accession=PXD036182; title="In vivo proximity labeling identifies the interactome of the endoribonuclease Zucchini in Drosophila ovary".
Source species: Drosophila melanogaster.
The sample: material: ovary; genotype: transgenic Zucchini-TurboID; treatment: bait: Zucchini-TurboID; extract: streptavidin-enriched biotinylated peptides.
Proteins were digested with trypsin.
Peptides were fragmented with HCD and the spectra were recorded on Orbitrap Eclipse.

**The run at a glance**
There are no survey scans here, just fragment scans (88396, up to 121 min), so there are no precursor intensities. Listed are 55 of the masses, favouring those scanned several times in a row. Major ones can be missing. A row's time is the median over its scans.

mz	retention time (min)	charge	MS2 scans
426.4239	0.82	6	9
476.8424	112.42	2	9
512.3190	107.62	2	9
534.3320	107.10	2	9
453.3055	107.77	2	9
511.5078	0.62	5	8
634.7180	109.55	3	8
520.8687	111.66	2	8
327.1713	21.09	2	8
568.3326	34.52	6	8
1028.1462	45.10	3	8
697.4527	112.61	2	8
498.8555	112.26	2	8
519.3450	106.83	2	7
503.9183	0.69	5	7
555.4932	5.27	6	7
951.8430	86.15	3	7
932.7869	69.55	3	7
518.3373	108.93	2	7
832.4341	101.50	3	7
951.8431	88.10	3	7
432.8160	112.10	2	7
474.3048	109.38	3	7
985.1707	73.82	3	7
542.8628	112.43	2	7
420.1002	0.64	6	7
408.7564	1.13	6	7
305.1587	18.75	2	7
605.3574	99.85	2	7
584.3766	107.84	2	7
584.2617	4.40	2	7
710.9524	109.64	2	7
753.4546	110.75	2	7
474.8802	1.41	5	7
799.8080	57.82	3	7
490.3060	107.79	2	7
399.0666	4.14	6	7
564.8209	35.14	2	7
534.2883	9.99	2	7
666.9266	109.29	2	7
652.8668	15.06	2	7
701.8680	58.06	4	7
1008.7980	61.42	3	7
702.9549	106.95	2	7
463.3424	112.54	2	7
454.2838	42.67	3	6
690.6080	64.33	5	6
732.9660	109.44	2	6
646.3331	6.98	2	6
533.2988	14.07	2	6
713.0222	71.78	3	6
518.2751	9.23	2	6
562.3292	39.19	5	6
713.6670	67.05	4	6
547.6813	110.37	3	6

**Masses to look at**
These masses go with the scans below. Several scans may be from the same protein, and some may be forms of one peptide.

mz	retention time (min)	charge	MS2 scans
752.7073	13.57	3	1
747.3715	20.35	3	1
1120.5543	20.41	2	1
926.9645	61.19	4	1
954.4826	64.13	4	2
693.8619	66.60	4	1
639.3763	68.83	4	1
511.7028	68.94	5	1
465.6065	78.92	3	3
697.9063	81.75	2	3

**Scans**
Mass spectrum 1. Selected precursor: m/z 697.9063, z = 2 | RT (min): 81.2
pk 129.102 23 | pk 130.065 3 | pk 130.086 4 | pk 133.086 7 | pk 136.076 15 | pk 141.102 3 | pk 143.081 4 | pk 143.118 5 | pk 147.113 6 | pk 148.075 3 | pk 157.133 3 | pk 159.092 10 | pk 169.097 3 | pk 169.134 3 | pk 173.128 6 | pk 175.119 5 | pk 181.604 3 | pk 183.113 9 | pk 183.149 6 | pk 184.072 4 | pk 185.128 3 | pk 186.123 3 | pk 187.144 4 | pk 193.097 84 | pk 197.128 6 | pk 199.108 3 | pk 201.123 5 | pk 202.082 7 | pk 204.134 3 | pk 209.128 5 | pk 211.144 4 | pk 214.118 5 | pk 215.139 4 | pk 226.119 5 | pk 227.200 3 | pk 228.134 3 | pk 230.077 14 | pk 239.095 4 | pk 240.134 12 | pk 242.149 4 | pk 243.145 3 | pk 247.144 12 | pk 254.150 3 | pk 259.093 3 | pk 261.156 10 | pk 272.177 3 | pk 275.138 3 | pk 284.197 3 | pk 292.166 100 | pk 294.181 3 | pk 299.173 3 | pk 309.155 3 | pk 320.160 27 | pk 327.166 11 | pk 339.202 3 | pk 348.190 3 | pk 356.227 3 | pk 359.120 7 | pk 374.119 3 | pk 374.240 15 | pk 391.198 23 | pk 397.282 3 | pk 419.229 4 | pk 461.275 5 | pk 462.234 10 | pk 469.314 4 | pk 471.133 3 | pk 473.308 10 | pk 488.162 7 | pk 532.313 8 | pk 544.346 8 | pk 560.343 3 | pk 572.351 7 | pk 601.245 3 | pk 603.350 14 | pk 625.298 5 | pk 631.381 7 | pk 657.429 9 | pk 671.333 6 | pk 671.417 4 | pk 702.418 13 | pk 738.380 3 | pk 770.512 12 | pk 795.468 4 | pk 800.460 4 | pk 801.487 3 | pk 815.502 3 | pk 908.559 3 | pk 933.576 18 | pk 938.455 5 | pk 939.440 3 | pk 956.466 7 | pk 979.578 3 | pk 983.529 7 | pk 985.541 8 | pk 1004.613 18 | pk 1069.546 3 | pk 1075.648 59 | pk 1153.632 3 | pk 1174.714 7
Peak labels: y1+ (147.113); y2+ (204.134); y3+ (261.156); y4+ (374.240); y5+ (473.308); y6+ (544.346); y7+ (657.429); y8+ (770.512); y9+ (933.576); y10+ (1004.613); y11+ (1075.648); y12+ (1174.714); b2+ (320.160); b3+ (391.198); b4+ (462.234); b5+ (625.298); b6+ (738.380); y1-H2O+ (129.102); y1-NH3+ (130.086); y2-H2O+ (186.123); y3-H2O+ (243.145); y4-H2O+ (356.227); a1+ (193.097); a2+ (292.166); int(AA) (143.081); int(LA-CO) (157.133); int(LA) (185.128); int(LGG) (228.134); int(VAA) (242.149); int(LAV) (284.197); int(AYL) (348.190); int(LLAV) (397.282); int(AAYL) (419.229); int(AYLL) (461.275); Imm-Y (136.076)
ID: (+57.02)-YVAAYLLAVLGGK
Match probability: 85%

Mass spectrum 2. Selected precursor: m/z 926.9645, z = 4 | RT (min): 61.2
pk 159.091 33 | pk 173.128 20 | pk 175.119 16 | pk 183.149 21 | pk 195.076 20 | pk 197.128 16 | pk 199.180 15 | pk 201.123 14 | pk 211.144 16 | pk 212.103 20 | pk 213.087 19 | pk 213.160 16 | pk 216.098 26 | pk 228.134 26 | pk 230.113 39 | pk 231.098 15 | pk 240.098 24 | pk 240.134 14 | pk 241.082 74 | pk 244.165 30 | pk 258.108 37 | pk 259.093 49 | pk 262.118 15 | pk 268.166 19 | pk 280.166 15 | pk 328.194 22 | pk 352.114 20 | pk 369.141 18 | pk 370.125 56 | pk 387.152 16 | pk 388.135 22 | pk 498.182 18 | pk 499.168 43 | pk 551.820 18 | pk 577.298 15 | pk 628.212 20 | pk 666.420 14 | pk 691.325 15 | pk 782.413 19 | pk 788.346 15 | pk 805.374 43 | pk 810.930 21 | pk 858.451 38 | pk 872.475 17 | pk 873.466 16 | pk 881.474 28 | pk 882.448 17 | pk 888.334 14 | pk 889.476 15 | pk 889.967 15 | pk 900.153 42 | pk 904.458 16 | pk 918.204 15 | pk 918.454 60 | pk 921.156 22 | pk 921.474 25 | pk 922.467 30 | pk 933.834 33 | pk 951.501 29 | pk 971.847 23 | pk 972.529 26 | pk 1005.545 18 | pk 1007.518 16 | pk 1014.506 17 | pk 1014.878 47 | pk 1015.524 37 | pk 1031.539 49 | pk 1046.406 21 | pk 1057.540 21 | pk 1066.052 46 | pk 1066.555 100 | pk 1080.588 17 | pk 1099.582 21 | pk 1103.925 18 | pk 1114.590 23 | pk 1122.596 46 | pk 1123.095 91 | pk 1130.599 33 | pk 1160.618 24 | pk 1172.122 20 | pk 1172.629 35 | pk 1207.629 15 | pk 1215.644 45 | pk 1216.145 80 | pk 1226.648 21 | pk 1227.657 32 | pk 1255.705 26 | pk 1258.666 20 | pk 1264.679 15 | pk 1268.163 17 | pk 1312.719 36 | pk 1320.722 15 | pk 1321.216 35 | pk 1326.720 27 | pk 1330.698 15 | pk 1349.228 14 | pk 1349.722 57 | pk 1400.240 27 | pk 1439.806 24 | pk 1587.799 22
Peak labels: y5+ (691.325); y6+ (805.374); y7+ (918.454); y8+ (1031.539); y9+ (1130.599); y10+ (1258.666); y13+ (1587.799); y14++ (858.451); y16++ (951.501); y17++ (1015.524); y18++ (1066.052); y19++ (1122.596); y20++ (1172.122); y21++ (1215.644); y23++ (1320.722); y24++ (1349.228); b2+ (258.108); b3+ (387.152); y6-NH3+ (788.346); y8-NH3+ (1014.506); y18-NH3++ (1057.540); b2-H2O+ (240.098); b2-NH3+ (241.082); b3-H2O+ (369.141); b3-NH3+ (370.125); b4-H2O+ (498.182); b4-NH3+ (499.168); b5-NH3+ (628.212); b7-H2O+ (888.334); b9-H2O+ (1046.406); a2+ (230.113); int(GPL) (268.166); int(EEE) (388.135); y18++ M+1 (1066.555); y19++ M+1 (1123.095); y20++ M+1 (1172.629); y21++ M+1 (1216.145); y23++ M+1 (1321.216); y24++ M+1 (1349.722)
ID: QEEEEFNTGPLSVLTQSVKNNTQVLINC(+57.02)RNNK with an M+1 precursor
Match probability: 99%

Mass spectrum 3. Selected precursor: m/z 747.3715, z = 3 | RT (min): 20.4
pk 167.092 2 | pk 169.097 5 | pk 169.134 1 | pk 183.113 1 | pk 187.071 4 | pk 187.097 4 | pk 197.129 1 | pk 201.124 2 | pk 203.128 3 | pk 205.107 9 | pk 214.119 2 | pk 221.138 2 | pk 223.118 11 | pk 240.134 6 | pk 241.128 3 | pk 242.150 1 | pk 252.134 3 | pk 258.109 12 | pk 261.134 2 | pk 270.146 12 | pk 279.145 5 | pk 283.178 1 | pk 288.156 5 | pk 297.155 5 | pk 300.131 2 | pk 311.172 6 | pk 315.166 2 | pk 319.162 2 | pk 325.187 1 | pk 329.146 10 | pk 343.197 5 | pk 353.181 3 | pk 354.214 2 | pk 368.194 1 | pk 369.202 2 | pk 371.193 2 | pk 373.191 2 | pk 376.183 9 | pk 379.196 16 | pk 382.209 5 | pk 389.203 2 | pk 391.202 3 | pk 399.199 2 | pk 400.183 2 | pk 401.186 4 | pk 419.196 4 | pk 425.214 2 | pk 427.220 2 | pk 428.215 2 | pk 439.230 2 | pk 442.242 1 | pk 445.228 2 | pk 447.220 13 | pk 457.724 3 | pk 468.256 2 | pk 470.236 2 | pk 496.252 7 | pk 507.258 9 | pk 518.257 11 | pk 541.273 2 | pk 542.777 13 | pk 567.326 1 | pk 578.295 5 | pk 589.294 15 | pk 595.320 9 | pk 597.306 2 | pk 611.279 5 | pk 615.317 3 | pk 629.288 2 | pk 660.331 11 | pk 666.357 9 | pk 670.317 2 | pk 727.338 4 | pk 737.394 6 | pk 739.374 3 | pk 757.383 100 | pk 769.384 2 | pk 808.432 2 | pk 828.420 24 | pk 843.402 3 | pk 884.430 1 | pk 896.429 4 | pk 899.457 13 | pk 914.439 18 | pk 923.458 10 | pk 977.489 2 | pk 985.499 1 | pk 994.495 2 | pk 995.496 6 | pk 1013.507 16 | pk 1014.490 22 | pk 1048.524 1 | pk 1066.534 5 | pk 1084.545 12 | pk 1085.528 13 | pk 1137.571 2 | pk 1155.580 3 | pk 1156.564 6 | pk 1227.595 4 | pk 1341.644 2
Peak labels: y3+ (319.162); y4+ (376.183); y5+ (447.220); y6+ (518.257); y7+ (589.294); y8+ (660.331); y9+ (757.383); y9++ (379.196); y10+ (828.420); y11+ (899.457); y12+ (1014.490); y13+ (1085.528); y14+ (1156.564); y15+ (1227.595); b2+ (201.124); b3+ (288.156); b4+ (419.196); b6+ (615.317); b10+ (843.402); b11+ (914.439); b12+ (1013.507); b13+ (1084.545); b14+ (1155.580); b16+ (1341.644); y9-H2O+ (739.374); b2-H2O+ (183.113); b3-H2O+ (270.146); b4-H2O+ (401.186); b6-H2O+ (597.306); b11-H2O+ (896.429); b12-H2O+ (995.496); b13-H2O+ (1066.534); b14-H2O+ (1137.571); a4+ (391.202); int(AP) (169.097); int(PV-CO) (169.134); int(AD) (187.071); int(PV) (197.129); int(VGG) (214.119); int(AAP) (240.134); int(AVA) (242.150); int(AAD) (258.109); int(PVGG) (311.172); int(AAAD) (329.146); int(PVGGG) (368.194); int(PAAAA) (382.209); int(PVGGGG) (425.214); int(PAAAAG) (439.230)
ID: LSSMPVGGGGAVAAADAAPAAAAGGDK
Match probability: 99%

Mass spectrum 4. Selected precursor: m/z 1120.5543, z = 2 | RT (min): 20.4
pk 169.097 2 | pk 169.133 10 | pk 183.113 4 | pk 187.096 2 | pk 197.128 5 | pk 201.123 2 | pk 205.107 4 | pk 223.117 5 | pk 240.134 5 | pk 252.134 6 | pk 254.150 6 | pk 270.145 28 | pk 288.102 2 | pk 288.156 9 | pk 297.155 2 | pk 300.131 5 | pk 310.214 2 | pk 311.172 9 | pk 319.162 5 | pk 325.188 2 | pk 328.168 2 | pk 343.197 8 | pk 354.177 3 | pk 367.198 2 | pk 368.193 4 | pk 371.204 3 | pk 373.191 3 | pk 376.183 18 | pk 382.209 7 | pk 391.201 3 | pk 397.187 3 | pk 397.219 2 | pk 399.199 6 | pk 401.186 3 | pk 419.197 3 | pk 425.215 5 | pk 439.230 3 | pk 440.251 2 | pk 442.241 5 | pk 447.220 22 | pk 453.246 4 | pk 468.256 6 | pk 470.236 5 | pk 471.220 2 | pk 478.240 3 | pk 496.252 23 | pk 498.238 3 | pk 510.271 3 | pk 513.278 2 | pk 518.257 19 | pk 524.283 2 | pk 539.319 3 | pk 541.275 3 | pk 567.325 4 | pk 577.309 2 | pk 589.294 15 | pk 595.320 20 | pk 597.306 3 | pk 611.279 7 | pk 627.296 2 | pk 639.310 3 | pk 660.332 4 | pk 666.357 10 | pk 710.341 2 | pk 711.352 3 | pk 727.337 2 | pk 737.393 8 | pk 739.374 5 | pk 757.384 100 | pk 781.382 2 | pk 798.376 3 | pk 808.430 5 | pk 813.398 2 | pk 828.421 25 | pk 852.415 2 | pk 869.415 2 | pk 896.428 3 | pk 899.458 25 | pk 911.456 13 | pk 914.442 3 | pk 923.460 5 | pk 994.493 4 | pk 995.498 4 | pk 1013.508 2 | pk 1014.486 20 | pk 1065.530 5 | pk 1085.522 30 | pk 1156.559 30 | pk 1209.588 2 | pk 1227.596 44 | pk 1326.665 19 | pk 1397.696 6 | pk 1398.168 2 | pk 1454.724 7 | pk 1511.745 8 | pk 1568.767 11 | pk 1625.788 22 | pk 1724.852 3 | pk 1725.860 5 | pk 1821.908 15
Same neutral mass as scan 3, at another charge and at about the same time. Shared peaks include scan 3's y8+, y9+, y10+, y11+, y12+, y13+, y14+ and y15+.
Peak labels: y3+ (319.162); y4+ (376.183); y5+ (447.220); y6+ (518.257); y7+ (589.294); y8+ (660.332); y9+ (757.384); y10+ (828.421); y11+ (899.458); y12+ (1014.486); y13+ (1085.522); y14+ (1156.559); y15+ (1227.596); y16+ (1326.665); y17+ (1397.696); y18+ (1454.724); y19+ (1511.745); y20+ (1568.767); y21+ (1625.788); y21++ (813.398); y22+ (1724.852); y23+ (1821.908); y23++ (911.456); b2+ (201.123); b3+ (288.156); b4+ (419.197); b11+ (914.442); b12+ (1013.508); y9-H2O+ (739.374); y15-H2O+ (1209.588); b2-H2O+ (183.113); b3-H2O+ (270.145); b4-H2O+ (401.186); b5-H2O+ (498.238); b6-H2O+ (597.306); b8-H2O+ (711.352); b11-H2O+ (896.428); b12-H2O+ (995.498); a4+ (391.201); int(AP) (169.097); int(PV-CO) (169.133); int(PV) (197.128); int(AAP) (240.134); int(PVG) (254.150); int(PVGG) (311.172); int(MPV) (328.168); int(PVGGG) (368.193); int(PAAAA) (382.209); int(PVGGGG) (425.215); int(PAAAAG) (439.230); y22+ M+1 (1725.860)
ID: LSSMPVGGGGAVAAADAAPAAAAGGDK
Match probability: 99%

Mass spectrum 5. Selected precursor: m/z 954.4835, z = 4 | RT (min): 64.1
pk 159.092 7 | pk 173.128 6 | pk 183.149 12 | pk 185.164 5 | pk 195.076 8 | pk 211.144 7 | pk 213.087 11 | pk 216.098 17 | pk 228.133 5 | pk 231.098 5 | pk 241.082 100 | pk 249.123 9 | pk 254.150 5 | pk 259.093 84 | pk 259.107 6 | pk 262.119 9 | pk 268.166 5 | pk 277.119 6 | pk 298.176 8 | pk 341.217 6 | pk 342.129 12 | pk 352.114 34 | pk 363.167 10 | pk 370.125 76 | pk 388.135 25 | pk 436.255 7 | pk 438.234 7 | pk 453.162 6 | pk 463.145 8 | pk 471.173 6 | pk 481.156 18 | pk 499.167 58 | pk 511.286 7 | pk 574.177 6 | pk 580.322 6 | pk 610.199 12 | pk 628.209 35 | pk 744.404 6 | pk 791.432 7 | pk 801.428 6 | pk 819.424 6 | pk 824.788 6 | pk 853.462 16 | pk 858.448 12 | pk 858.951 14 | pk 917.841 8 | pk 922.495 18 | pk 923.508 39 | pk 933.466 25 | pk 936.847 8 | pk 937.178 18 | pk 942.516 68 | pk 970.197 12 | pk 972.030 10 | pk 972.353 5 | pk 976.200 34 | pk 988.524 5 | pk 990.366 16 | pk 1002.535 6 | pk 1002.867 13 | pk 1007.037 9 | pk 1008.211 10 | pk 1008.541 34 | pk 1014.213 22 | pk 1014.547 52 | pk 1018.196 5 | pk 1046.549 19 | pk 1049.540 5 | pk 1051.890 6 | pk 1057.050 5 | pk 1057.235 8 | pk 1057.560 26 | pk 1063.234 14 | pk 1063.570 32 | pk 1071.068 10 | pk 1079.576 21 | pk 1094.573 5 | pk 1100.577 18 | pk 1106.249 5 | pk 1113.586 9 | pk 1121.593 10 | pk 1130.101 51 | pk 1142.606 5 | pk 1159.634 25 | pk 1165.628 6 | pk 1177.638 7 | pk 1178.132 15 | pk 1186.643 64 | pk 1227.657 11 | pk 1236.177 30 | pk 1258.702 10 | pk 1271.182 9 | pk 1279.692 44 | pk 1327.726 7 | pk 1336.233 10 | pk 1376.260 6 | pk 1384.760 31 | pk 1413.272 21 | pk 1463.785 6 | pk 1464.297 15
Peak labels: y6+ (819.424); y7+ (933.466); y8+ (1046.549); y9+ (1159.634); y9++ (580.322); y10+ (1258.702); y12++ (744.404); y13++ (801.428); y14++ (858.448); y15++ (922.495); y16++ (972.030); y18++ (1079.576); y19++ (1130.101); y20++ (1186.643); y20+++ (791.432); y21++ (1236.177); y22++ (1279.692); y22+++ (853.462); y23++ (1336.233); y24++ (1384.760); y24+++ (923.508); y25++ (1413.272); y25+++ (942.516); y26++ (1463.785); y26+++ (976.200); y27+++ (1014.213); y28+++ (1063.234); y29+++ (1106.249); b2+ (241.082); b3+ (370.125); b4+ (499.167); b5+ (628.209); b8+ (990.366); y9-NH3+ (1142.606); y17-NH3++ (1007.037); y18-NH3++ (1071.068); y19-NH3++ (1121.593); y20-H2O++ (1177.638); y20-NH3++ (1178.132); y21-NH3++ (1227.657); y22-NH3++ (1271.182); y23-NH3++ (1327.726); b3-H2O+ (352.114); b4-H2O+ (481.156); b5-H2O+ (610.199); b8-H2O+ (972.353); a2+ (213.087); a3+ (342.129); a4+ (471.173); int(PL-CO) (183.149); int(PL) (211.144); int(NT) (216.098); int(QV) (228.133); int(EE-CO) (231.098); int(EF-CO) (249.123); int(EE) (259.093); int(EF-H2O) (259.107); int(FN) (262.119); int(GPL) (268.166); int(EF) (277.119); int(PLS) (298.176); int(QVL) (341.217); int(FNT) (363.167); int(EEE) (388.135); y14++ M+1 (858.951); y27+++ M+1 (1014.547); y28+++ M+1 (1063.570); y26++ M+1 (1464.297)
ID: (-17.03)-QEEEEFNTGPLSVLTQSVKNNTQVLINC(+57.02)RNNKK
Match probability: 99%

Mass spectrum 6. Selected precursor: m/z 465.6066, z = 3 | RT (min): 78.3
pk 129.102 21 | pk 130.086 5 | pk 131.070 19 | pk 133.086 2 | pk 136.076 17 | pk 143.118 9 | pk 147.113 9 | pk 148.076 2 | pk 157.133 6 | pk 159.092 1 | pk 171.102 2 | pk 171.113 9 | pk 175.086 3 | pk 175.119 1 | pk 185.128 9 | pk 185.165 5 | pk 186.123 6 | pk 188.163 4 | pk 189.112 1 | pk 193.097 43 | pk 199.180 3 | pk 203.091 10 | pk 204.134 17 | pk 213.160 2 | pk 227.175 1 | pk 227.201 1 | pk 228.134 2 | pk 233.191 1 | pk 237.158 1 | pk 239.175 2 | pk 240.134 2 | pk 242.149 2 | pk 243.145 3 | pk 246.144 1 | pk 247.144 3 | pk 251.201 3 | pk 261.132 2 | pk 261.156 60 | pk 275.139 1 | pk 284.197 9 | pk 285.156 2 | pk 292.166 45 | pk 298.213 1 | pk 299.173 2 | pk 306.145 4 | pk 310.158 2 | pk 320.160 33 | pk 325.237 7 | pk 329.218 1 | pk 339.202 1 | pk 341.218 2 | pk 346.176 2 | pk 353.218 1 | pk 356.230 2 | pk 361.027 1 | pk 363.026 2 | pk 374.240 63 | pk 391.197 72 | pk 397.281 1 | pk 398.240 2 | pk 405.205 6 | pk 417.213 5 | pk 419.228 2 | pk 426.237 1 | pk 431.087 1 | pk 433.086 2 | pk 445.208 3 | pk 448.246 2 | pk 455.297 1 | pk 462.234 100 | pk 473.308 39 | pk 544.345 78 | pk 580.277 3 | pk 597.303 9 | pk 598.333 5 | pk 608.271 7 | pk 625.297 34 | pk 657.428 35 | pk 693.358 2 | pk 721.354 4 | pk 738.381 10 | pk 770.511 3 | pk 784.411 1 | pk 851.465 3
The same neutral mass as scan 1, at another charge, but 3 min earlier. The peaks in common include that scan's y1+, y2+, y3+, y4+, y5+, y6+, y7+ and y8+.
Peak labels: y1+ (147.113); y2+ (204.134); y3+ (261.156); y4+ (374.240); y5+ (473.308); y5++ (237.158); y6+ (544.345); y7+ (657.428); y7++ (329.218); y8+ (770.511); b2+ (320.160); b3+ (391.197); b4+ (462.234); b5+ (625.297); b6+ (738.381); b7+ (851.465); y1-H2O+ (129.102); y1-NH3+ (130.086); y2-H2O+ (186.123); y3-H2O+ (243.145); y4-H2O+ (356.230); a1+ (193.097); a2+ (292.166); a5+ (597.303); int(VA-CO) (143.118); int(LA-CO) (157.133); int(VA) (171.113); int(LA) (185.128); int(VL-CO) (185.165); int(LL-CO) (199.180); int(VL) (213.160); int(LL) (227.175); int(LGG) (228.134); int(VAA) (242.149); int(LAV) (284.197); int(LLA) (298.213); int(AAY) (306.145); int(AVLG) (341.218); int(LLAV) (397.281); int(AAYL) (419.228); Imm-Y (136.076)
ID: (+57.02)-YVAAYLLAVLGGK
Match probability: 70%

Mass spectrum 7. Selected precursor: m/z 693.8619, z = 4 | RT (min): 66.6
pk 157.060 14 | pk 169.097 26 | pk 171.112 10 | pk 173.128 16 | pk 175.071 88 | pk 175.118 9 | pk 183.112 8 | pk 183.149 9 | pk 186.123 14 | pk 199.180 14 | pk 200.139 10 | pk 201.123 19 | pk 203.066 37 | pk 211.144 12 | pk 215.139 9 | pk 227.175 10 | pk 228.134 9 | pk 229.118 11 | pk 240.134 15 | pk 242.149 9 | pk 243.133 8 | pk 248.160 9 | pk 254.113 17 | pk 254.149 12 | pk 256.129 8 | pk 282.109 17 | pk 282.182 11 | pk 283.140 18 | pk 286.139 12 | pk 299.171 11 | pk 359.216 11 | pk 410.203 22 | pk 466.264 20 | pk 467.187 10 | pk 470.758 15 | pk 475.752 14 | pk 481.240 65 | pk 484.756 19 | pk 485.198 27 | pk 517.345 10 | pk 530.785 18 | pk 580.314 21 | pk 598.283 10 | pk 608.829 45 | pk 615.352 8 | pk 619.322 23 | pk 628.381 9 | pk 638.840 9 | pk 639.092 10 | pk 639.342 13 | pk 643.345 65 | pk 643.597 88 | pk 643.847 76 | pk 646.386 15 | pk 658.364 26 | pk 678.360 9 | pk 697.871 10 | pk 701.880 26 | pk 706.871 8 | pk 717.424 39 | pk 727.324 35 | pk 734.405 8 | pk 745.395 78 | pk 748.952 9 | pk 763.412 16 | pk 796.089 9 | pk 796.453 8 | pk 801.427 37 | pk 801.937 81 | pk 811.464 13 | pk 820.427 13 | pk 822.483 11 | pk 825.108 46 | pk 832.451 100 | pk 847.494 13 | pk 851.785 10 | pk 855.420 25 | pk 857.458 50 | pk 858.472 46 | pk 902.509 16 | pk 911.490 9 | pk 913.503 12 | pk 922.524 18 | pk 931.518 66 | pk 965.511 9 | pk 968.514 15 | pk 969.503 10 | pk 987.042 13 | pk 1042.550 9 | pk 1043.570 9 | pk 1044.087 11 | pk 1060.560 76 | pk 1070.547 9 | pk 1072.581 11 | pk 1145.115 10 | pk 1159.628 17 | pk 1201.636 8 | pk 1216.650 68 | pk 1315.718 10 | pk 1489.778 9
Peak labels: y2+ (248.160); y4+ (517.345); y5+ (646.386); y6+ (717.424); y6++ (359.216); y7+ (832.451); y8+ (931.518); y8++ (466.264); y9+ (1060.560); y9++ (530.785); y10+ (1159.628); y10++ (580.314); y11+ (1216.650); y11++ (608.829); y12+ (1315.718); y12++ (658.364); y13++ (701.880); y14+ (1489.778); y14++ (745.395); y15++ (801.937); y16++ (858.472); y17++ (922.524); y17+++ (615.352); y18++ (987.042); y20+++ (734.405); y21+++ (763.412); y22++ (1201.636); y22+++ (801.427); y23+++ (825.108); y24+++ (857.458); y24++++ (643.345); b2+ (203.066); b5+ (485.198); y5-H2O+ (628.381); y8-H2O+ (913.503); y9-H2O+ (1042.550); b3-H2O+ (282.109); b5-H2O+ (467.187); a2+ (175.071); int(PA) (169.097); int(LS-CO) (173.128); int(LS-H2O) (183.112); int(IL-CO) (199.180); int(LS) (201.123); int(LT) (215.139); int(IL) (227.175); int(DL) (229.118); int(LE) (243.133); int(SPA) (256.129); int(PAN) (283.140); int(GVE) (286.139); int(PANSDL) (598.283); y24++++ M+1 (643.597); y24++++ M+2 (643.847)
ID: DSPANSDLEKILSSVGVEVDAERLTK
Match probability: 99%

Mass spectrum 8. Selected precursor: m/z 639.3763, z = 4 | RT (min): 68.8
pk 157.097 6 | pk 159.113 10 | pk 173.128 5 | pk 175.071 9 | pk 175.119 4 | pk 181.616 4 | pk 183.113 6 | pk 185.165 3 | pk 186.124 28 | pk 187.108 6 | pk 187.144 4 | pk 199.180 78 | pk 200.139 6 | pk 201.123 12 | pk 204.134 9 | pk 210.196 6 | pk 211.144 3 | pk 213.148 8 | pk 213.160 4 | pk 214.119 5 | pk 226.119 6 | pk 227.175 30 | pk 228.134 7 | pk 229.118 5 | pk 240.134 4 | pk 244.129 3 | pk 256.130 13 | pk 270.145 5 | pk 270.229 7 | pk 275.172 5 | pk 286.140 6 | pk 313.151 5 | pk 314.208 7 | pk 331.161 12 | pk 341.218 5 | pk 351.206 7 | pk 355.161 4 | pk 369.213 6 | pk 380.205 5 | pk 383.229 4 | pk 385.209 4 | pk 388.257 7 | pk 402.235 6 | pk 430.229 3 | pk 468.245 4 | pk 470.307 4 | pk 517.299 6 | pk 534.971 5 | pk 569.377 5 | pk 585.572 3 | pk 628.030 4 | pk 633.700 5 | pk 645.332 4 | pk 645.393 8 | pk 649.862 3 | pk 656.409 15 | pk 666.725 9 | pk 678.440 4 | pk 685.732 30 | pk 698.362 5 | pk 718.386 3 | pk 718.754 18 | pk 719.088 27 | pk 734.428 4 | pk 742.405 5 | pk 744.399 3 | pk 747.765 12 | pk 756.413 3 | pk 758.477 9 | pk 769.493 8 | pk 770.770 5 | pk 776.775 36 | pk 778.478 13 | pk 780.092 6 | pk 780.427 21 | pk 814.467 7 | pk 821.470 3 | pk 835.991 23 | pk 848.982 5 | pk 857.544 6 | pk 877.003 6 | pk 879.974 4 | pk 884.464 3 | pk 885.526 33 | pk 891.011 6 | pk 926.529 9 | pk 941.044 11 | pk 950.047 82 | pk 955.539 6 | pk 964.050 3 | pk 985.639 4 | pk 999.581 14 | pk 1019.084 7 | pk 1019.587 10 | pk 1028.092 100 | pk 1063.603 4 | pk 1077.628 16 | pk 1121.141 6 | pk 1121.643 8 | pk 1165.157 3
Peak labels: y2+ (204.134); y3+ (275.172); y4+ (388.257); y5+ (517.299); y6+ (645.393); y7+ (758.477); y8+ (857.544); y9+ (985.639); y12++ (678.440); y14++ (778.478); y15++ (835.991); y16++ (885.526); y17++ (950.047); y17+++ (633.700); y18++ (999.581); y18+++ (666.725); y19++ (1028.092); y19+++ (685.732); y20++ (1077.628); y20+++ (718.754); y21++ (1121.141); y21+++ (747.765); y22+++ (776.775); y23+++ (814.467); b2+ (227.175); b3+ (314.208); b19++ (1019.587); y2-H2O+ (186.124); y2-NH3+ (187.108); y17-H2O++ (941.044); y19-H2O++ (1019.084); b4-H2O+ (383.229); a2+ (199.180); int(VG) (157.097); int(LS-CO) (173.128); int(SS) (175.071); int(LS-H2O) (183.113); int(VI-CO) (185.165); int(LS) (201.123); int(VI) (213.160); int(SVG-H2O) (226.119); int(VE) (229.118); int(SVG) (244.129); int(GVE) (286.140); int(SSVG) (331.161); int(VGVE) (385.209); y20+++ M+1 (719.088); y21++ M+1 (1121.643)
ID: ILSSVGVEVDAERLTKVIKELAGK
Match probability: 99%

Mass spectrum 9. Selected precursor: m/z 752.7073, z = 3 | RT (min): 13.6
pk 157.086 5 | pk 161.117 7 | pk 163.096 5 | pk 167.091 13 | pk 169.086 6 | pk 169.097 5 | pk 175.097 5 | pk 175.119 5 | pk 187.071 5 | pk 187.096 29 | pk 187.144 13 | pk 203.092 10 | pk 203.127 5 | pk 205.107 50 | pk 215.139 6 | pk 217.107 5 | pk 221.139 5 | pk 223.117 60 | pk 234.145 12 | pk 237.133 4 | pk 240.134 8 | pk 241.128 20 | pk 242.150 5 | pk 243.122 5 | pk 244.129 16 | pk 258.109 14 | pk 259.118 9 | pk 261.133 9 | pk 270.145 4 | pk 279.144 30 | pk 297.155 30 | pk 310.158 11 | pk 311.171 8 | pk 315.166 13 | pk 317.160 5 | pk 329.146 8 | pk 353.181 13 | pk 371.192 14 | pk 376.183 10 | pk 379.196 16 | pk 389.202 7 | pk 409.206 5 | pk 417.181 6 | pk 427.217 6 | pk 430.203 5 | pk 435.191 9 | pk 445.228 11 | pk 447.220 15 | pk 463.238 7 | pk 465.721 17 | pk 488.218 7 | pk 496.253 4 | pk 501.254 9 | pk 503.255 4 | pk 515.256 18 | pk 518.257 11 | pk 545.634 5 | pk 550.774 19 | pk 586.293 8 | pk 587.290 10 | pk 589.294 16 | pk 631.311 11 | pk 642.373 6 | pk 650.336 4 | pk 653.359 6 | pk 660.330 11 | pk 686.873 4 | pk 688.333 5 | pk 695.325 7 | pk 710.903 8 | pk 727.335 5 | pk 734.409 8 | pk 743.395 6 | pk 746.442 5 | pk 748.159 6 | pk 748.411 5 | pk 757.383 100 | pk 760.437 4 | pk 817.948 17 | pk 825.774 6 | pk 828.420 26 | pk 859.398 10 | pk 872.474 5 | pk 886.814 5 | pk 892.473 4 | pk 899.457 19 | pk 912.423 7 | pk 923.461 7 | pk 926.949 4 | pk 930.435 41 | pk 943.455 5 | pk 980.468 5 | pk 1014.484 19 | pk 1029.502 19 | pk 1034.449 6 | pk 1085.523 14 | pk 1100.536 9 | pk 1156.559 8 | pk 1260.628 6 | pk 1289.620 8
Relative to scan 4, the neutral mass is about 16.01 Da heavier. Recurring here: scan 4's y7+, y8+, y9+, y10+, y11+, y12+, y13+ and y14+. Shifted by that mass: that scan's b11+ to 930.435, b12+ to 1029.502.
Peak labels: y4+ (376.183); y5+ (447.220); y6+ (518.257); y7+ (589.294); y8+ (660.330); y9+ (757.383); y9++ (379.196); y10+ (828.420); y11+ (899.457); y12+ (1014.484); y13+ (1085.523); y14+ (1156.559); b4+ (435.191); b6+ (631.311); b7+ (688.333); b10+ (859.398); b11+ (930.435); b12+ (1029.502); b13+ (1100.536); y2-H2O+ (244.129); b3-H2O+ (270.145); b4-CH4SO+ (371.192); b4-H2O+ (417.181); b11-H2O+ (912.423); int(AAP) (240.134); int(AVA) (242.150); int(AAD) (258.109); int(PVGG) (311.171); int(AAAD) (329.146)
ID: LSSM(+15.99)PVGGGGAVAAADAAPAAAAGGDK
Match probability: 90%

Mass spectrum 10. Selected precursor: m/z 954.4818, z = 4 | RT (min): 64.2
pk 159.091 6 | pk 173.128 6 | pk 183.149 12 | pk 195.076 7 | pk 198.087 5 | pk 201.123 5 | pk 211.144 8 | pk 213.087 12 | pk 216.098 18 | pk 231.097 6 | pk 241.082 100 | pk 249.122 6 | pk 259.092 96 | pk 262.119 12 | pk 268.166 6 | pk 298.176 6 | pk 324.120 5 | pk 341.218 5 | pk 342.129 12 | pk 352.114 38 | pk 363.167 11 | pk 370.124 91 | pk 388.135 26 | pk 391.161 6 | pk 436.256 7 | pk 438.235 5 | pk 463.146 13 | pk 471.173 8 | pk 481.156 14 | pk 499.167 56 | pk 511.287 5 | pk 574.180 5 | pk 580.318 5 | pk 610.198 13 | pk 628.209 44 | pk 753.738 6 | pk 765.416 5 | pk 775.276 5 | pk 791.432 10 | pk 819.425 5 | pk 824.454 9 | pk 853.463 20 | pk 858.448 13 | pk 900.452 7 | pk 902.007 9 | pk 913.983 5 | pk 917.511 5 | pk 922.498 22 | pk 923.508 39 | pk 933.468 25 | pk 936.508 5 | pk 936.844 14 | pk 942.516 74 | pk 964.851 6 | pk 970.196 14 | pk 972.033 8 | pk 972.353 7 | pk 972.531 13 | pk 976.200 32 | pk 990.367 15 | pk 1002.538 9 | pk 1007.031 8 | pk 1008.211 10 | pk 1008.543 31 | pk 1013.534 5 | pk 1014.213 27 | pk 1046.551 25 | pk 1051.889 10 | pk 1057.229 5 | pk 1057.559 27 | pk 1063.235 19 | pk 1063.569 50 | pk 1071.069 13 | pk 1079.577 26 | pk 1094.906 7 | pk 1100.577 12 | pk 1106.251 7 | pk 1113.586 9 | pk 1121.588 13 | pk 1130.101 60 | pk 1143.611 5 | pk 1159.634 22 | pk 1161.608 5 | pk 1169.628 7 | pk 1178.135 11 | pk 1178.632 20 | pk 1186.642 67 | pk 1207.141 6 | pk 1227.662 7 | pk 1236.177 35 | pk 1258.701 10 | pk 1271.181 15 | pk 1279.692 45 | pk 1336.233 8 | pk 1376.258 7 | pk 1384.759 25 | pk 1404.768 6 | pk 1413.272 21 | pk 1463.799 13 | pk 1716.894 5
Same precursor as scan 5 and at about the same time. Recurring here: scan 5's y24+++, y25++, y25+++, y26++, y26+++, y27+++, y28+++ and y29+++.
Peak labels: y6+ (819.425); y7+ (933.468); y8+ (1046.551); y9+ (1159.634); y9++ (580.318); y10+ (1258.701); y14++ (858.448); y15++ (922.498); y16++ (972.033); y18++ (1079.577); y19++ (1130.101); y19+++ (753.738); y20++ (1186.642); y20+++ (791.432); y21++ (1236.177); y21+++ (824.454); y22++ (1279.692); y22+++ (853.463); y23++ (1336.233); y24++ (1384.759); y24+++ (923.508); y25++ (1413.272); y25+++ (942.516); y26++ (1463.799); y26+++ (976.200); y27+++ (1014.213); y28+++ (1063.235); y29+++ (1106.251); b2+ (241.082); b3+ (370.124); b4+ (499.167); b5+ (628.209); b6+ (775.276); b8+ (990.367); y15-NH3++ (913.983); y17-NH3++ (1007.031); y18-NH3++ (1071.069); y19-NH3++ (1121.588); y20-NH3++ (1178.135); y21-NH3++ (1227.662); y22-NH3++ (1271.181); y24-NH3++ (1376.258); y25-NH3++ (1404.768); b3-H2O+ (352.114); b4-H2O+ (481.156); b5-H2O+ (610.198); b8-H2O+ (972.353); a2+ (213.087); a3+ (342.129); a4+ (471.173); int(LS-CO) (173.128); int(PL-CO) (183.149); int(NT-H2O) (198.087); int(LS) (201.123); int(PL) (211.144); int(NT) (216.098); int(EE-CO) (231.097); int(EE) (259.092); int(FN) (262.119); int(GPL) (268.166); int(PLS) (298.176); int(QVL) (341.218); int(FNT) (363.167); int(EEE) (388.135); int(EFN) (391.161); y16++ M+1 (972.531); y28+++ M+1 (1063.569); y20-NH3++ M+1 (1178.632)
ID: (-17.03)-QEEEEFNTGPLSVLTQSVKNNTQVLINC(+57.02)RNNKK
Match probability: 99%

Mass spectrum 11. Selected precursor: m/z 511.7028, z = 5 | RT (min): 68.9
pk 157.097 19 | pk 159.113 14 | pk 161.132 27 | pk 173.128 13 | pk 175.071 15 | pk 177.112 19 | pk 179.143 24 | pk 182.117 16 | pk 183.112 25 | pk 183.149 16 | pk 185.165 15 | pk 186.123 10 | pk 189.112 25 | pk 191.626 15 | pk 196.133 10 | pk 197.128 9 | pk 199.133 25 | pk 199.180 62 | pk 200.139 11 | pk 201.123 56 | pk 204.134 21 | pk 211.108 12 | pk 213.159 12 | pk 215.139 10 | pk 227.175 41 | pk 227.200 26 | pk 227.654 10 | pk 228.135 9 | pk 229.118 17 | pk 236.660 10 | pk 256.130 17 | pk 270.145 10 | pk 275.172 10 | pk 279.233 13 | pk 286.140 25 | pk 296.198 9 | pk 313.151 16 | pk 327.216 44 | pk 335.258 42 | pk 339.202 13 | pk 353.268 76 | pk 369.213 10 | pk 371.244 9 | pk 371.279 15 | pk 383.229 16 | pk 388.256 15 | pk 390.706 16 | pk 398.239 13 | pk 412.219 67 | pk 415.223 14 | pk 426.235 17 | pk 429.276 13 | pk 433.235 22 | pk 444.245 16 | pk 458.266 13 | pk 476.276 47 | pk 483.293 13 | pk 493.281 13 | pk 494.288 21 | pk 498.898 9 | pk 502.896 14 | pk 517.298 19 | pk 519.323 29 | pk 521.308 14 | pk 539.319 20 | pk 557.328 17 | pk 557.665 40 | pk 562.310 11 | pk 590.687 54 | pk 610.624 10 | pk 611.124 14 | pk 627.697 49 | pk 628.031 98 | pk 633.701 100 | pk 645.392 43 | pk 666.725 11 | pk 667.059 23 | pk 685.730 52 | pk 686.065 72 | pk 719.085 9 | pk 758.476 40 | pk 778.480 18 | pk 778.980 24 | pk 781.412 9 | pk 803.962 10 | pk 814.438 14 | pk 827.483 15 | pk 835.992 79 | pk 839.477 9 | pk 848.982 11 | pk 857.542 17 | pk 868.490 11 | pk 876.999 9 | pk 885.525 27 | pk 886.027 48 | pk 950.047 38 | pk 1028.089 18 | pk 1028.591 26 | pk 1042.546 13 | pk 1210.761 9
Same neutral mass as scan 8, at another charge and at about the same time. The peaks in common include scan 8's y14++, y15++, y16++, y17++, y17+++, y18+++, y19++ and y19+++.
Peak labels: y2+ (204.134); y3+ (275.172); y4+ (388.256); y5+ (517.298); y6+ (645.392); y7+ (758.476); y8+ (857.542); y8++ (429.276); y14++ (778.480); y14+++ (519.323); y15++ (835.992); y15+++ (557.665); y16++ (885.525); y16+++ (590.687); y17++ (950.047); y17+++ (633.701); y18+++ (666.725); y19++ (1028.089); y19+++ (685.730); b2+ (227.175); b6+ (557.328); y2-H2O+ (186.123); y15-NH3++ (827.483); b3-H2O+ (296.198); b4-H2O+ (383.229); b6-H2O+ (539.319); a2+ (199.180); int(GVE) (286.140); y18+++ M+1 (667.059); y19+++ M+1 (686.065); y14++ M+1 (778.980); y16++ M+1 (886.027); y19++ M+1 (1028.591)
ID: ILSSVGVEVDAERLTKVIKELAGK
Match probability: 99%

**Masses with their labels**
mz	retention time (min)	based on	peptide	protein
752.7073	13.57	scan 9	LSSM(+15.99)PVGGGGAVAAADAAPAAAAGGDK	RpLP2
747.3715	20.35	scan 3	LSSMPVGGGGAVAAADAAPAAAAGGDK	RpLP2
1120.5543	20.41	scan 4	LSSMPVGGGGAVAAADAAPAAAAGGDK	RpLP2
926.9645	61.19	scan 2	QEEEEFNTGPLSVLTQSVKNNTQVLINC(+57.02)RNNK with an M+1 precursor	SmD2
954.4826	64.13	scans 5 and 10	(-17.03)-QEEEEFNTGPLSVLTQSVKNNTQVLINC(+57.02)RNNKK	SmD2
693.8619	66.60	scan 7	DSPANSDLEKILSSVGVEVDAERLTK	RpLP2
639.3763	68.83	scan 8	ILSSVGVEVDAERLTKVIKELAGK	RpLP2
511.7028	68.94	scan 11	ILSSVGVEVDAERLTKVIKELAGK	RpLP2
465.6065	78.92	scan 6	(+57.02)-YVAAYLLAVLGGK (uncertain)	RpLP2, if the peptide is right
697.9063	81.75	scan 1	(+57.02)-YVAAYLLAVLGGK	RpLP2

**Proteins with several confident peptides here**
- Scans 1, 3, 4, 7, 8, 9 and 11: 4 peptides of Large ribosomal subunit protein P2 (RpLP2, P05389). These scans cover residues 3-49 and 62-88 of its 113 residues. Scan 6 may belong here too.
- Scans 2, 5 and 10: 2 peptides of Probable small nuclear ribonucleoprotein Sm D2 (SmD2, Q9VI10). These scans cover residues 18-50 of its 119 residues.